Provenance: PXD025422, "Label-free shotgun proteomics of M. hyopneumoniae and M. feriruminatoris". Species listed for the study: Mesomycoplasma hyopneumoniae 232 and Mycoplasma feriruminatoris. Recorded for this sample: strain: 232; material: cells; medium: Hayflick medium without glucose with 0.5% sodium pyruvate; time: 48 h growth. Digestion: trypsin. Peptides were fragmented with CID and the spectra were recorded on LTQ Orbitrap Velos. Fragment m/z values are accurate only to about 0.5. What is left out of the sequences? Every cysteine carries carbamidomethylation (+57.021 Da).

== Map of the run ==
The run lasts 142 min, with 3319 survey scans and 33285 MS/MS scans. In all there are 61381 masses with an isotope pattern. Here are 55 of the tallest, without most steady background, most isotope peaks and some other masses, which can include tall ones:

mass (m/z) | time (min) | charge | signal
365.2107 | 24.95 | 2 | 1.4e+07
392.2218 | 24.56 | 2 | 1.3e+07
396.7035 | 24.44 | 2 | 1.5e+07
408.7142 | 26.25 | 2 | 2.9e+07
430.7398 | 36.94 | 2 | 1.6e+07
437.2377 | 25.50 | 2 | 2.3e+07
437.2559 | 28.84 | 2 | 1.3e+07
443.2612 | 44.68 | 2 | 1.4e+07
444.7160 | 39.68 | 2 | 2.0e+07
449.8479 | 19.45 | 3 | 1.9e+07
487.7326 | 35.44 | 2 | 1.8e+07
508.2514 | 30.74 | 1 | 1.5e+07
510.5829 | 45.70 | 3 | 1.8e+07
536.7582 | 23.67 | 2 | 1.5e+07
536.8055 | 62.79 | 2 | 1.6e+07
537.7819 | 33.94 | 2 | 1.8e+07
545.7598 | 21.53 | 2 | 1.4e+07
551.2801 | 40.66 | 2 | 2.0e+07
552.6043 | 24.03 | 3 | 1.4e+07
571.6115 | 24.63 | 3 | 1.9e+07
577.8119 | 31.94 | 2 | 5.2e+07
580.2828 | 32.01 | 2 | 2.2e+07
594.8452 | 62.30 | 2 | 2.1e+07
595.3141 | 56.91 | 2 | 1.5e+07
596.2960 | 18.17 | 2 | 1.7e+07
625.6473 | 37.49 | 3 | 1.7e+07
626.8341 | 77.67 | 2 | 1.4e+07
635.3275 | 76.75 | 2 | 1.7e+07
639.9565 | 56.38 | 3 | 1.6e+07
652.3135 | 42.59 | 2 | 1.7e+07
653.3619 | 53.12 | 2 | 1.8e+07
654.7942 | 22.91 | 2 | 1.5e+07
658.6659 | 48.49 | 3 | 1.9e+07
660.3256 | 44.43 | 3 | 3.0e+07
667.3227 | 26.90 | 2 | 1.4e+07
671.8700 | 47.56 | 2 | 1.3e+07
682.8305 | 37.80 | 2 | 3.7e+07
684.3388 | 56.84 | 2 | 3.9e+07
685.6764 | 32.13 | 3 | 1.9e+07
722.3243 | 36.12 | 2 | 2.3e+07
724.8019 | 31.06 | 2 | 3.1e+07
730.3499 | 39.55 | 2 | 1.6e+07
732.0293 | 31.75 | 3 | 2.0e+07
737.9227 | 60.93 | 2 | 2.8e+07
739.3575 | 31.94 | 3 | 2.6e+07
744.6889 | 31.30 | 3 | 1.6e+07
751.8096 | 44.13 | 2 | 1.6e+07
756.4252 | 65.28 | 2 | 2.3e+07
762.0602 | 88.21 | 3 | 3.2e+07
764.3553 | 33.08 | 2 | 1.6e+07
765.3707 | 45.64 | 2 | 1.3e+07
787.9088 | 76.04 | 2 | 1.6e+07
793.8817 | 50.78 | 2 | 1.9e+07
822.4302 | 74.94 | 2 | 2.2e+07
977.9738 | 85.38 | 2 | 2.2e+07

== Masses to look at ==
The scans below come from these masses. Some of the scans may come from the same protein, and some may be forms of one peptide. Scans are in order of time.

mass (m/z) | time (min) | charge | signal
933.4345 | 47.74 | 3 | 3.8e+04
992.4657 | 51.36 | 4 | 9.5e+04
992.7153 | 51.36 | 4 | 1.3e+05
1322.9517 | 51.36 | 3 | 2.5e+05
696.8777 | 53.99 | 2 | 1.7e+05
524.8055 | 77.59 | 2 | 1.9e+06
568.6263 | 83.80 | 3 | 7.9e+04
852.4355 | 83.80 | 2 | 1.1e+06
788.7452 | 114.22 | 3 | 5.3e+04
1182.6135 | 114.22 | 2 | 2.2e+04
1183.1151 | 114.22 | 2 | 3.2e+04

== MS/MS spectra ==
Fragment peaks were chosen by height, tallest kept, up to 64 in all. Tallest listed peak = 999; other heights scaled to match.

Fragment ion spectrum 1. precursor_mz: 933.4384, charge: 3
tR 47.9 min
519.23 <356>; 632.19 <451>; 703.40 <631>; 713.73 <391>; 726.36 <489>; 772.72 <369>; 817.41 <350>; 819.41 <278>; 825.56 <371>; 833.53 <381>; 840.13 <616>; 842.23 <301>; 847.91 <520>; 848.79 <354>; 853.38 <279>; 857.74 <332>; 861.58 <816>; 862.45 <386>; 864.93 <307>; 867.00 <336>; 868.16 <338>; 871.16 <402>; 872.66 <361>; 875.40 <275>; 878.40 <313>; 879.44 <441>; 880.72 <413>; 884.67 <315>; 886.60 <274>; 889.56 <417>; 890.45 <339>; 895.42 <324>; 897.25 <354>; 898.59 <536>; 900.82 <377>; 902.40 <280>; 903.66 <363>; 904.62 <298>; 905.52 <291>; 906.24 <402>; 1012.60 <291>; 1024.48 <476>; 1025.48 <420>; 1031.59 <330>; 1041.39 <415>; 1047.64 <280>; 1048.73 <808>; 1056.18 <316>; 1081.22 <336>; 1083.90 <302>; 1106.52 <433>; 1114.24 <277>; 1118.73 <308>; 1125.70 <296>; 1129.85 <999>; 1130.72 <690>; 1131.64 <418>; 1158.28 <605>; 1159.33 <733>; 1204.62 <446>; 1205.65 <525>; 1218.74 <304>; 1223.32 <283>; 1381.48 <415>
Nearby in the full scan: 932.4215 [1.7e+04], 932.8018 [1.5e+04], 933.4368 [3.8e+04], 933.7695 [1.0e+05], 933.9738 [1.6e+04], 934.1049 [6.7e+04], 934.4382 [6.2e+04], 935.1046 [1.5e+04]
Fragment ions: 519.23 y4, 632.19 y5, 703.40 y6, 1031.59 y9, 1118.73 y10, 1205.65 y11, 847.91 y16(2+), 1106.52 y21(2+), 1218.74 y23(2+), 1204.62 b12, 884.67 b18(2+), 1048.73 b21(2+), 1083.90 b22(2+), 886.60 b9-H2O, 875.40 b18-H2O(2+)
Candidate peptides:
#1 STSSPQTSQNSVSNSTSSTNLALENEK [0.90]
From: a variant or close relative of Protein p102 (P102, Q601M0, Mesomycoplasma hyopneumoniae)

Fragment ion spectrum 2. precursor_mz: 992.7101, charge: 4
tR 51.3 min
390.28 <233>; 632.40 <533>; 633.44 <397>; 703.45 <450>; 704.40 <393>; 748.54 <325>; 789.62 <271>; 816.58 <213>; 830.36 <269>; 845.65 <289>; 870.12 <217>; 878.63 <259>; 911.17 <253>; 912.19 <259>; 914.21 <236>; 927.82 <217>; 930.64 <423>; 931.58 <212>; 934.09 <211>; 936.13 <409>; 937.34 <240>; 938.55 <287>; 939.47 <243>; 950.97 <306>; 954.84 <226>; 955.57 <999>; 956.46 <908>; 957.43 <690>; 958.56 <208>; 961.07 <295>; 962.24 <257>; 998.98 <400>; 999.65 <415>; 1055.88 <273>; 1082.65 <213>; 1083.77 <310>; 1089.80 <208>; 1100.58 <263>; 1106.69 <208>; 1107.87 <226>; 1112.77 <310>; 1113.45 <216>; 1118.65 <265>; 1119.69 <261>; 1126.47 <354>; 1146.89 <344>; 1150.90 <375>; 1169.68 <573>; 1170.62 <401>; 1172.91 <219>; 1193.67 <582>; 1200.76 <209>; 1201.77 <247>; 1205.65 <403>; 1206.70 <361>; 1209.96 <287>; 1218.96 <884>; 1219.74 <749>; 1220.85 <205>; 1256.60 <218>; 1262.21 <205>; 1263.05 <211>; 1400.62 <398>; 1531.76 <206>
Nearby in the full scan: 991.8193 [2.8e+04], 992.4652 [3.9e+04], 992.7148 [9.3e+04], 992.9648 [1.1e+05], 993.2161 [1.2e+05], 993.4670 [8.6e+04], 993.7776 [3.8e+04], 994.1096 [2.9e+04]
Fragment ions: 390.28 y3, 632.40 y5, 703.45 y6, 816.58 y7, 930.64 y8, 1118.65 y10, 1205.65 y11, 1055.88 y20(2+), 1106.69 y21(2+), 1218.96 y23(2+), 1263.05 y24(2+), 1400.62 y27(2+), 1169.68 b11, 1256.60 b12, 1531.76 b15, 1100.58 y10-H2O, 931.58 y8 M+1, 1206.70 y11 M+1
Candidate peptides:
#1 GQSQSQQTQPVSTSSPQTSQN(deam)SVSNSTSSTNLALENEK [0.30]
#2 GQSQSQQTQPVSTSSPQTSQNSVSN(deam)STSSTNLALENEK [0.30]
#3 GQSQSQQTQPVSTSSPQTSQ(deam)NSVSNSTSSTNLALENEK [0.10]
#4 GQSQSQQTQPVSTSSPQTSQNSVSNSTSSTN(deam)LALENEK [0.05]
From: a variant or close relative of Protein p102 (P102, Q601M0, Mesomycoplasma hyopneumoniae), if the peptide is right

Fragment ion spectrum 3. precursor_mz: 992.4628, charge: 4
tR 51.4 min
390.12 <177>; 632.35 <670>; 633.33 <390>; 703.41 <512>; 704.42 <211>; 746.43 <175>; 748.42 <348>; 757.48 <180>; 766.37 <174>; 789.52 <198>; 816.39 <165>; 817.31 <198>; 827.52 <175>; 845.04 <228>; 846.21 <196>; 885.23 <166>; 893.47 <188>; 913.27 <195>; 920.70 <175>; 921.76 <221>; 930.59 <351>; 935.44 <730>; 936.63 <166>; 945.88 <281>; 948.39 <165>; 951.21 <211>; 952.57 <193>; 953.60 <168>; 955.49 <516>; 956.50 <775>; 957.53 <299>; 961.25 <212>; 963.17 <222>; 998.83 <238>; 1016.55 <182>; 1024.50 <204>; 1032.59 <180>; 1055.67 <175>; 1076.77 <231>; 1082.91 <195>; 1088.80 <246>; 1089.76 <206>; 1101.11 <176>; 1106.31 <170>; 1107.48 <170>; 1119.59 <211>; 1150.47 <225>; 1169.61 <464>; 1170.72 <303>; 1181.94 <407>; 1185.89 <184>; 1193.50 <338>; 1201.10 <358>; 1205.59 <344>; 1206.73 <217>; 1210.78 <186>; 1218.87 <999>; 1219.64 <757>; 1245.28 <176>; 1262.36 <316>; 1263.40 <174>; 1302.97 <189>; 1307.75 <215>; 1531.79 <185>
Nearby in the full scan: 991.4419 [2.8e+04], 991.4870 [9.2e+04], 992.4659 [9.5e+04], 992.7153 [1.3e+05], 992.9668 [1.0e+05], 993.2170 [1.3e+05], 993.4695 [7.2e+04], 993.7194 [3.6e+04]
Compared with scan 1, this peptide measures about 1168.53 Da heavier. Shared peaks include scan 1's y5, y6, y11, y21(2+) and y23(2+).
Fragment ions: 390.12 y3, 632.35 y5, 703.41 y6, 816.39 y7, 930.59 y8, 1205.59 y11, 1055.67 y20(2+), 1106.31 y21(2+), 1218.87 y23(2+), 1262.36 y24(2+), 1169.61 b11, 1531.79 b15, 955.49 b9-H2O, 704.42 y6 M+1, 1170.72 b11 M+1, 1206.73 y11 M+1
Candidate peptides:
#1 GQSQSQQTQPVSTSSPQTSQNSVSNSTSSTNLALENEK [0.90]
From: a variant or close relative of Protein p102 (P102, Q601M0, Mesomycoplasma hyopneumoniae)

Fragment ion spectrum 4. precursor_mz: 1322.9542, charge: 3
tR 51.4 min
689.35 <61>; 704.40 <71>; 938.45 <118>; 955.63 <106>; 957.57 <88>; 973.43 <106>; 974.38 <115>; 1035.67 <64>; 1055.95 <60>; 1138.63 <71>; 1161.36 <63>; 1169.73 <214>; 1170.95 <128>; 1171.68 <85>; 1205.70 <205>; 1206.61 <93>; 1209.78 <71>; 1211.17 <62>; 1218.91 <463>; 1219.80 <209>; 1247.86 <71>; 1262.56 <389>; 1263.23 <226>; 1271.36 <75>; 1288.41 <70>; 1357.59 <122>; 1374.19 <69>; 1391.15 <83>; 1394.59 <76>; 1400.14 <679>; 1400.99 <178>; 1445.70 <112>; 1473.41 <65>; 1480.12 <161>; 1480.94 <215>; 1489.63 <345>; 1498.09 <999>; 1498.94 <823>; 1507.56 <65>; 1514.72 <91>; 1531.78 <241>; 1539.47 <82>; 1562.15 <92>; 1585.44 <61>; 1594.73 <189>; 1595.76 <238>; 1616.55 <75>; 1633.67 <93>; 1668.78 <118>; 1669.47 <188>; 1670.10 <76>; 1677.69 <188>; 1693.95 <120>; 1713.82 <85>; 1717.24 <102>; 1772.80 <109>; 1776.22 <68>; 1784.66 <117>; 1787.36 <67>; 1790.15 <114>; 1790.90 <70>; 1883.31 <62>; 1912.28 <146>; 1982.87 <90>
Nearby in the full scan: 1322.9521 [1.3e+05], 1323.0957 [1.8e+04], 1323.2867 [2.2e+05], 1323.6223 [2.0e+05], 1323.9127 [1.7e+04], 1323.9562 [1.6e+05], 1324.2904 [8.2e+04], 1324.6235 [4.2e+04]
Same neutral mass as scan 3, at another charge and at about the same time. The peaks in common include that scan's b11, b15, y11, y20(2+), y23(2+) and y24(2+).
Fragment ions: 1205.70 y11, 1594.73 y15, 1693.95 y16, 1055.95 y20(2+), 1218.91 y23(2+), 1262.56 y24(2+), 1400.14 y27(2+), 1498.09 y29(2+), 1562.15 y30(2+), 973.43 b9, 1169.73 b11, 1357.59 b13, 1531.78 b15, 1161.36 y22-H2O(2+), 1209.78 y23-H2O(2+), 955.63 b9-H2O, 1514.72 b15-NH3, 1206.61 y11 M+1
Candidate peptides:
#1 GQSQSQQTQPVSTSSPQTSQNSVSNSTSSTNLALENEK [0.90]
From: a variant or close relative of Protein p102 (P102, Q601M0, Mesomycoplasma hyopneumoniae)

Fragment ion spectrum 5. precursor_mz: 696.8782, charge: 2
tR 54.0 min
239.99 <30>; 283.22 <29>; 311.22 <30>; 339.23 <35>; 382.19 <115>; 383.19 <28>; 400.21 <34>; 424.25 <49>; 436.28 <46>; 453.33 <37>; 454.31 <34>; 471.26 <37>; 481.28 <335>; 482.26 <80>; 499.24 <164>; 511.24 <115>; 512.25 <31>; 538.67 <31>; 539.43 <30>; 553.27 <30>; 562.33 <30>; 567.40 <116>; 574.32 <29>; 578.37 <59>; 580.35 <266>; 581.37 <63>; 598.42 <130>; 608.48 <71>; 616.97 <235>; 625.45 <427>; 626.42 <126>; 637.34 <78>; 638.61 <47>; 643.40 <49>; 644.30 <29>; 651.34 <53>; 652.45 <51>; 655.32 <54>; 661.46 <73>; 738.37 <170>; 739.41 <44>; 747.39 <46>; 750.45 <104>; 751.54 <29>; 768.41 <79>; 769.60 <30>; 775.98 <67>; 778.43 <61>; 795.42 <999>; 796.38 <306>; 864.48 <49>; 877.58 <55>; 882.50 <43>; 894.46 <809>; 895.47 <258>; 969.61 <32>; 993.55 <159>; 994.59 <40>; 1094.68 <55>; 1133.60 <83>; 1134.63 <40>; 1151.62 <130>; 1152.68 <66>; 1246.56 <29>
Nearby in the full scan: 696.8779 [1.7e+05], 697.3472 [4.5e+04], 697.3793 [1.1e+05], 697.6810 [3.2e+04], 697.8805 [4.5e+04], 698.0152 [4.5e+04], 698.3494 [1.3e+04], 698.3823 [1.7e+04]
Fragment ions: 424.25 y3, 511.24 y4, 625.45 y5, 738.37 y6, 795.42 y7, 894.46 y8, 993.55 y9, 1094.68 y10, 1151.62 y11, 661.46 y13(2+), 400.21 b5, 499.24 b6, 598.42 b7, 655.32 b8, 768.41 b9, 882.50 b10, 969.61 b11, 1246.56 b13, 778.43 y7-NH3, 1133.60 y11-H2O, 567.40 y11-H2O(2+), 616.97 y12-H2O(2+), 382.19 b5-H2O, 481.28 b6-H2O, 580.35 b7-H2O, 637.34 b8-H2O, 750.45 b9-H2O, 864.48 b10-H2O, 471.26 a6, 482.26 b6-H2O M+1, 512.25 y4 M+1, 581.37 b7-H2O M+1, 626.42 y5 M+1, 739.41 y6 M+1, 751.54 b9-H2O M+1, 769.60 b9 M+1, 796.38 y7 M+1, 895.47 y8 M+1, 994.59 y9 M+1, 1152.68 y11 M+1
Candidate peptides:
#1 AAVGTVVGINSYNK [0.99]
From: Protein p102 (P102, Q601M0, Mesomycoplasma hyopneumoniae)

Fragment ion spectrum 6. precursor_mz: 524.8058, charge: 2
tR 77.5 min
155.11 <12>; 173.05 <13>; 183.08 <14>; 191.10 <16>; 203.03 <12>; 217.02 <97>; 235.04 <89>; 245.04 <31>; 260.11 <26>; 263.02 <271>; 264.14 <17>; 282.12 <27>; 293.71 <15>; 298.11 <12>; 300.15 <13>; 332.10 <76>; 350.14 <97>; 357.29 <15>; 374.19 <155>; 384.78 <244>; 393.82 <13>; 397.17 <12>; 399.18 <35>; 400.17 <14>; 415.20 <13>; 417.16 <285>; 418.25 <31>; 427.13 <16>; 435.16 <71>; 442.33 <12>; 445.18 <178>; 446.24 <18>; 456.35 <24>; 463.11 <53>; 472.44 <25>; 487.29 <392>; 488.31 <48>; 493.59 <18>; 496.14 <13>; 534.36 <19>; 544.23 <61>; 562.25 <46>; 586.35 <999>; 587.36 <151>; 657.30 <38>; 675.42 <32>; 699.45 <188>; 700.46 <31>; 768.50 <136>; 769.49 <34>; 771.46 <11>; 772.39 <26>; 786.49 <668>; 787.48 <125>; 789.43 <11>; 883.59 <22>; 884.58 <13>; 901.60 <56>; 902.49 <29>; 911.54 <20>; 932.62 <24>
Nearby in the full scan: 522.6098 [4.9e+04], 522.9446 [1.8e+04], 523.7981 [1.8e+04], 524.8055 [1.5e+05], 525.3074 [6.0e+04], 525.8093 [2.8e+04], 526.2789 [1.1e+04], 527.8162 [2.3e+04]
Fragment ions: 260.11 y2, 374.19 y3, 487.29 y4, 586.35 y5, 699.45 y6, 786.49 y7, 901.60 y8, 263.02 b2, 350.14 b3, 463.11 b4, 562.25 b5, 675.42 b6, 902.49 b8, 768.50 y7-H2O, 384.78 y7-H2O(2+), 883.59 y8-H2O, 245.04 b2-H2O, 332.10 b3-H2O, 445.18 b4-H2O, 544.23 b5-H2O, 657.30 b6-H2O, 772.39 b7-NH3, 235.04 a2, 435.16 a4, 446.24 b4-H2O M+1, 488.31 y4 M+1, 587.36 y5 M+1, 700.46 y6 M+1, 787.48 y7 M+1, 884.58 y8-H2O M+1
Candidate peptides:
#1 FDSIVLNLK [0.99]
From: Protein p102 (P102, Q601M0, Mesomycoplasma hyopneumoniae)

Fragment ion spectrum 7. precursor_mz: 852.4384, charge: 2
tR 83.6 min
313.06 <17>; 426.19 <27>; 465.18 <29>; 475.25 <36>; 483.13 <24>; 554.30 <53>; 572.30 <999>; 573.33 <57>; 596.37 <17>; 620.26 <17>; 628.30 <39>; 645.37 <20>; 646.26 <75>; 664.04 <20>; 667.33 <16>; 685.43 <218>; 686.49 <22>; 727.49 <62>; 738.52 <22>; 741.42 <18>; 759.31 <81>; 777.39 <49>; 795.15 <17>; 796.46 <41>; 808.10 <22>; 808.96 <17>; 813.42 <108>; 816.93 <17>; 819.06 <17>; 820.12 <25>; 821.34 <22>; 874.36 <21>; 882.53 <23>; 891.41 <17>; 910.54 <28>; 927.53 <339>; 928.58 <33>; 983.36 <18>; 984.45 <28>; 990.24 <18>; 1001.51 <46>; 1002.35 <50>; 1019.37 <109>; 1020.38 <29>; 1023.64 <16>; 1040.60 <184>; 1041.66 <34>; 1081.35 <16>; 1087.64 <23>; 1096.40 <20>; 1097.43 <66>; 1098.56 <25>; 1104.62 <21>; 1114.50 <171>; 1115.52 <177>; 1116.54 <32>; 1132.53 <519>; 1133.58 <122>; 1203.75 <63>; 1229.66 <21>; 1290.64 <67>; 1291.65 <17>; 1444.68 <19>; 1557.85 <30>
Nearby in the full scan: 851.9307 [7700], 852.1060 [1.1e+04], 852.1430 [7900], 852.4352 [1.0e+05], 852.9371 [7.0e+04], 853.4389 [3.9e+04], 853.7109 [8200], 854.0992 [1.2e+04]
Fragment ions: 475.25 y4, 572.30 y5, 685.43 y6, 813.42 y7, 927.53 y8, 1040.60 y9, 1203.75 y10, 1290.64 y11, 727.49 y12(2+), 777.39 b6, 891.41 b7, 1019.37 b8, 1132.53 b9, 1229.66 b10, 1444.68 b12, 1557.85 b13, 554.30 y5-H2O, 796.46 y7-NH3, 910.54 y8-NH3, 483.13 b4-H2O, 646.26 b5-H2O, 759.31 b6-H2O, 874.36 b7-NH3, 1001.51 b8-H2O, 1002.35 b8-NH3, 1114.50 b9-H2O, 1115.52 b9-NH3, 1104.62 a9, 573.33 y5 M+1, 686.49 y6 M+1, 928.58 y8 M+1, 1020.38 b8 M+1, 1041.66 y9 M+1, 1116.54 b9-NH3 M+1, 1133.58 b9 M+1, 1291.65 y11 M+1
Candidate peptides:
#1 SYYSYLNQIPSQLK [0.99]
From: Protein p102 (P102, Q601M0, Mesomycoplasma hyopneumoniae)

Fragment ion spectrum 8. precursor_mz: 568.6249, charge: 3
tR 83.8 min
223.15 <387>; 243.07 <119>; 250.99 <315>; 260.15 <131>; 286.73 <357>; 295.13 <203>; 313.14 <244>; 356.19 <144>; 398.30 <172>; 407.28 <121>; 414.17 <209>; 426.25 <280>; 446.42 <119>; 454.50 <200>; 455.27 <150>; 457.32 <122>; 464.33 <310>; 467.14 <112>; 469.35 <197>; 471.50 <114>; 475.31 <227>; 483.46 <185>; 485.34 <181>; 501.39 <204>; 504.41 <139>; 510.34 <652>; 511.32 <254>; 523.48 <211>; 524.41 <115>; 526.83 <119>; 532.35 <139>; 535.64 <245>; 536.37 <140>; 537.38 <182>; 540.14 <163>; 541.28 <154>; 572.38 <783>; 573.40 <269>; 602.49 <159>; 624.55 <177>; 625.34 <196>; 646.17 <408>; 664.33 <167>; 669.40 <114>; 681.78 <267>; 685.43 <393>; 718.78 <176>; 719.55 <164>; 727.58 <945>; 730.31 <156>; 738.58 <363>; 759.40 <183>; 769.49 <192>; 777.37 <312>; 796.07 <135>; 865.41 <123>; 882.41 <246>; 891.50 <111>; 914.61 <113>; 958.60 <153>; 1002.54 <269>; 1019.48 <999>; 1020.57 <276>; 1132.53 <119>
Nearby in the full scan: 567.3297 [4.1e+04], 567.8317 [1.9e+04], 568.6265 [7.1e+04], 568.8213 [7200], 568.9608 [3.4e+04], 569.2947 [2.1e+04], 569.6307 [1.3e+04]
The same neutral mass as scan 7, at another charge and at about the same time. The peaks in common include scan 7's b6, b7, b8, b9, y4, y5, y6 and y12(2+).
Fragment ions: 260.15 y2, 475.31 y4, 572.38 y5, 286.73 y5(2+), 685.43 y6, 407.28 y7(2+), 464.33 y8(2+), 602.49 y10(2+), 646.17 y11(2+), 727.58 y12(2+), 250.99 b2, 414.17 b3, 664.33 b5, 777.37 b6, 891.50 b7, 446.42 b7(2+), 1019.48 b8, 510.34 b8(2+), 1132.53 b9, 457.32 y4-H2O, 223.15 a2, 501.39 b8-H2O(2+) or b4, 573.40 y5 M+1, 1020.57 b8 M+1
Candidate peptides:
#1 SYYSYLNQIPSQLK [0.99]
From: Protein p102 (P102, Q601M0, Mesomycoplasma hyopneumoniae)

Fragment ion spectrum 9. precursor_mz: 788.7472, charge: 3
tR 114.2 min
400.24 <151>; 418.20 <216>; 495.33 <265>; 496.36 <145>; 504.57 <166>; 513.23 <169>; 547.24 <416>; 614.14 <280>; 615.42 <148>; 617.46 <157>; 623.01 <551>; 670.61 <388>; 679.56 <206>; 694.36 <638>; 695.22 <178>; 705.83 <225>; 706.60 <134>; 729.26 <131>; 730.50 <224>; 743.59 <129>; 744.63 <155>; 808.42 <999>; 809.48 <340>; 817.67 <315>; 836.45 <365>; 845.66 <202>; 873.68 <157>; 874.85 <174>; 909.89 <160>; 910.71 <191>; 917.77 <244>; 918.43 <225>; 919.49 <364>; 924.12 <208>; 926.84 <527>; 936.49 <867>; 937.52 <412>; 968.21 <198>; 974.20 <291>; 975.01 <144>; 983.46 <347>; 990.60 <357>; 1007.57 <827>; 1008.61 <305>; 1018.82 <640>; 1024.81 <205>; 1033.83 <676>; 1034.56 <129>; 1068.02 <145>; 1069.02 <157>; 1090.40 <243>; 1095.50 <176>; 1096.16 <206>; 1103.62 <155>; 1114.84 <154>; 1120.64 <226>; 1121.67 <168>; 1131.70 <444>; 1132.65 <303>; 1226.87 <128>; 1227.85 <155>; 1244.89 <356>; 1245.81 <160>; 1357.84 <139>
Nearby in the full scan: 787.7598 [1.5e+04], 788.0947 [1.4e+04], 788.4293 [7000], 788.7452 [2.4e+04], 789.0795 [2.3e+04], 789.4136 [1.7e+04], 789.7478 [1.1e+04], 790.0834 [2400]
Fragment ions: 418.20 y3, 547.24 y4, 694.36 y5, 808.42 y6, 936.49 y7, 1007.57 y8, 504.57 y8(2+), 1120.64 y9, 617.46 y10(2+), 926.84 y15(2+), 983.46 y16(2+), 1033.83 y17(2+), 1090.40 y18(2+), 400.24 b4, 513.23 b5, 743.59 b7, 1018.82 b9, 1131.70 b10, 1244.89 b11, 623.01 b11(2+), 1357.84 b12, 679.56 b12(2+), 836.45 b15(2+), 909.89 b16(2+), 1095.50 b19(2+), 918.43 y7-H2O, 1103.62 y9-NH3, 495.33 b5-H2O, 670.61 b12-H2O(2+), 974.20 b17(2+) or y16-H2O(2+), 695.22 y5 M+1, 809.48 y6 M+1, 937.52 y7 M+1, 1008.61 y8 M+1, 1121.67 y9 M+1, 1132.65 b10 M+1, 1245.81 b11 M+1
Candidate peptides:
#1 ANLTLTEFQILLAQNFENER [0.99]
From: a variant or close relative of Protein p102 (P102, Q601M0, Mesomycoplasma hyopneumoniae)

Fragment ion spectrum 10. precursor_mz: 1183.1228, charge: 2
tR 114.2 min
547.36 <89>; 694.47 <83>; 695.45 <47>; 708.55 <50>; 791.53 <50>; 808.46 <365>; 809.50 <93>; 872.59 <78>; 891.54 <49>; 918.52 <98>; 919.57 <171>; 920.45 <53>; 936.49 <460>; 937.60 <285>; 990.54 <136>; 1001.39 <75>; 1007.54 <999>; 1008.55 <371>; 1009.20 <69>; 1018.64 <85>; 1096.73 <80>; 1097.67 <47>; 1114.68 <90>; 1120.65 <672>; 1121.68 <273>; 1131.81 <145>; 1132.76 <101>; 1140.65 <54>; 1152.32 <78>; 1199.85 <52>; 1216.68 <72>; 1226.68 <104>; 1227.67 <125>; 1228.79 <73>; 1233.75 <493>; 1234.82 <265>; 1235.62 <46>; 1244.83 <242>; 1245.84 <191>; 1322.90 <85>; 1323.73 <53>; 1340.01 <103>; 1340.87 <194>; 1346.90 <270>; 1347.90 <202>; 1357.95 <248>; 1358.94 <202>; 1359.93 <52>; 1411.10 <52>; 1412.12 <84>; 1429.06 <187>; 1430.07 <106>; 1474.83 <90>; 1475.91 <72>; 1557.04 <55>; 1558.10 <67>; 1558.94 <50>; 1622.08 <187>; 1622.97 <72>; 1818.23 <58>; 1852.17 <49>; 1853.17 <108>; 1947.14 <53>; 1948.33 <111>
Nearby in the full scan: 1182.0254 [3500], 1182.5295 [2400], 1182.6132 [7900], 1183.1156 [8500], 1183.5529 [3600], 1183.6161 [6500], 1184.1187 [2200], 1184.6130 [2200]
Fragment ions: 547.36 y4, 694.47 y5, 808.46 y6, 936.49 y7, 1007.54 y8, 1120.65 y9, 1233.75 y10, 1346.90 y11, 1474.83 y12, 1622.08 y13, 1852.17 y15, 1018.64 b9, 1131.81 b10, 1244.83 b11, 1357.95 b12, 1429.06 b13, 1557.04 b14, 1818.23 b16, 791.53 y6-NH3, 918.52 y7-H2O, 919.57 y7-NH3, 872.59 b8-H2O, 1114.68 b10-NH3, 1226.68 b11-H2O, 1227.67 b11-NH3, 1340.01 b12-H2O, 1340.87 b12-NH3, 1411.10 b13-H2O, 990.54 y8-NH3 or a9, 695.45 y5 M+1, 809.50 y6 M+1, 920.45 y7-NH3 M+1, 937.60 y7 M+1, 1008.55 y8 M+1, 1121.68 y9 M+1, 1132.76 b10 M+1, 1228.79 b11-NH3 M+1, 1234.82 y10 M+1, 1245.84 b11 M+1, 1347.90 y11 M+1, 1358.94 b12 M+1, 1430.07 b13 M+1, 1475.91 y12 M+1, 1622.97 y13 M+1
Candidate peptides:
#1 ANLTLTEFQILLAQNFENER as its M+1 isotope [0.99]
From: a variant or close relative of Protein p102 (P102, Q601M0, Mesomycoplasma hyopneumoniae)

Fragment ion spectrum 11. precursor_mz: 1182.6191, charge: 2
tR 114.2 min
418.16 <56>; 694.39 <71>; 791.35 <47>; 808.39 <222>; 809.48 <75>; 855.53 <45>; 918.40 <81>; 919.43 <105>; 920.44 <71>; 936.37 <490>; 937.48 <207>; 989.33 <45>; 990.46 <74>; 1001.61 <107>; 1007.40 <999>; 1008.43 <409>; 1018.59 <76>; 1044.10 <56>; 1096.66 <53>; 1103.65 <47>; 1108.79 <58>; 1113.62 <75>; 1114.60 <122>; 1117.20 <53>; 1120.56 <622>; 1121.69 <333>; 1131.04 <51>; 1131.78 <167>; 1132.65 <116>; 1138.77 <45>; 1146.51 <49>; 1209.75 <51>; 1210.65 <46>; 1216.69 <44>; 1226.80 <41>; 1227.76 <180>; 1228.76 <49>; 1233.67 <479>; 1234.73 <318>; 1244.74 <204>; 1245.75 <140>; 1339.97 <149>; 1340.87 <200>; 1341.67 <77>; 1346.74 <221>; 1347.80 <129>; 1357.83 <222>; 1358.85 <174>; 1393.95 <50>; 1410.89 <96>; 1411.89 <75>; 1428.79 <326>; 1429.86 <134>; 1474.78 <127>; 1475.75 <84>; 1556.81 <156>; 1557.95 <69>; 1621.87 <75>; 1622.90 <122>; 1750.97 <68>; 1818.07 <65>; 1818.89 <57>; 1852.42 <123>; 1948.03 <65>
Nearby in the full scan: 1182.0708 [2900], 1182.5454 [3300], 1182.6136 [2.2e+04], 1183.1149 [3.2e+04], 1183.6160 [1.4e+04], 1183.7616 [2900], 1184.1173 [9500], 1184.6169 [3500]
The same neutral mass as scan 9, at another charge and at about the same time. The peaks in common include that scan's b11, b12, y3, y5, y6, y7, y8 and y9.
Fragment ions: 418.16 y3, 694.39 y5, 808.39 y6, 936.37 y7, 1007.40 y8, 1120.56 y9, 1233.67 y10, 1346.74 y11, 1474.78 y12, 1621.87 y13, 1750.97 y14, 1018.59 b9, 1131.78 b10, 1244.74 b11, 1357.83 b12, 1428.79 b13, 1556.81 b14, 1818.07 b16, 791.35 y6-NH3, 918.40 y7-H2O, 919.43 y7-NH3, 1948.03 y16-NH3, 1001.61 b9-NH3, 1113.62 b10-H2O, 1114.60 b10-NH3, 1226.80 b11-H2O, 1227.76 b11-NH3, 1340.87 b12-NH3, 1410.89 b13-H2O, 809.48 y6 M+1, 920.44 y7-NH3 M+1, 937.48 y7 M+1, 1008.43 y8 M+1, 1121.69 y9 M+1, 1132.65 b10 M+1, 1228.76 b11-NH3 M+1, 1234.73 y10 M+1, 1245.75 b11 M+1, 1347.80 y11 M+1, 1358.85 b12 M+1, 1429.86 b13 M+1, 1475.75 y12 M+1, 1557.95 b14 M+1, 1818.89 b16 M+1
Candidate peptides:
#1 ANLTLTEFQILLAQNFENER [0.99]
From: a variant or close relative of Protein p102 (P102, Q601M0, Mesomycoplasma hyopneumoniae)

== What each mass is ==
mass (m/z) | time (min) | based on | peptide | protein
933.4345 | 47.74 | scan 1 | STSSPQTSQNSVSNSTSSTNLALENEK | a variant or close relative of P102
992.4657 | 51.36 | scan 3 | GQSQSQQTQPVSTSSPQTSQNSVSNSTSSTNLALENEK | a variant or close relative of P102
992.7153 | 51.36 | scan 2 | GQSQSQQTQPVSTSSPQTSQN(deam)SVSNSTSSTNLALENEK (only a guess) | a variant or close relative of P102, if the peptide is right
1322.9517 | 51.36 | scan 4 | GQSQSQQTQPVSTSSPQTSQNSVSNSTSSTNLALENEK | a variant or close relative of P102
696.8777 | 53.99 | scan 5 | AAVGTVVGINSYNK | P102
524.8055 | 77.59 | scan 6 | FDSIVLNLK | P102
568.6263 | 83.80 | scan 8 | SYYSYLNQIPSQLK | P102
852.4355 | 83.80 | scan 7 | SYYSYLNQIPSQLK | P102
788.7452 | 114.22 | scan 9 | ANLTLTEFQILLAQNFENER | a variant or close relative of P102
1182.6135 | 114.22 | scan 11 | ANLTLTEFQILLAQNFENER | a variant or close relative of P102
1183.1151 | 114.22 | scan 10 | ANLTLTEFQILLAQNFENER as its M+1 isotope | a variant or close relative of P102

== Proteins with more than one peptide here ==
- Scans 1, 3, 4, 5, 6, 7, 8, 9, 10 and 11: 6 peptides of Protein p102 (P102, Q601M0, Mesomycoplasma hyopneumoniae) or of its close relatives. Scan 2 may belong here too.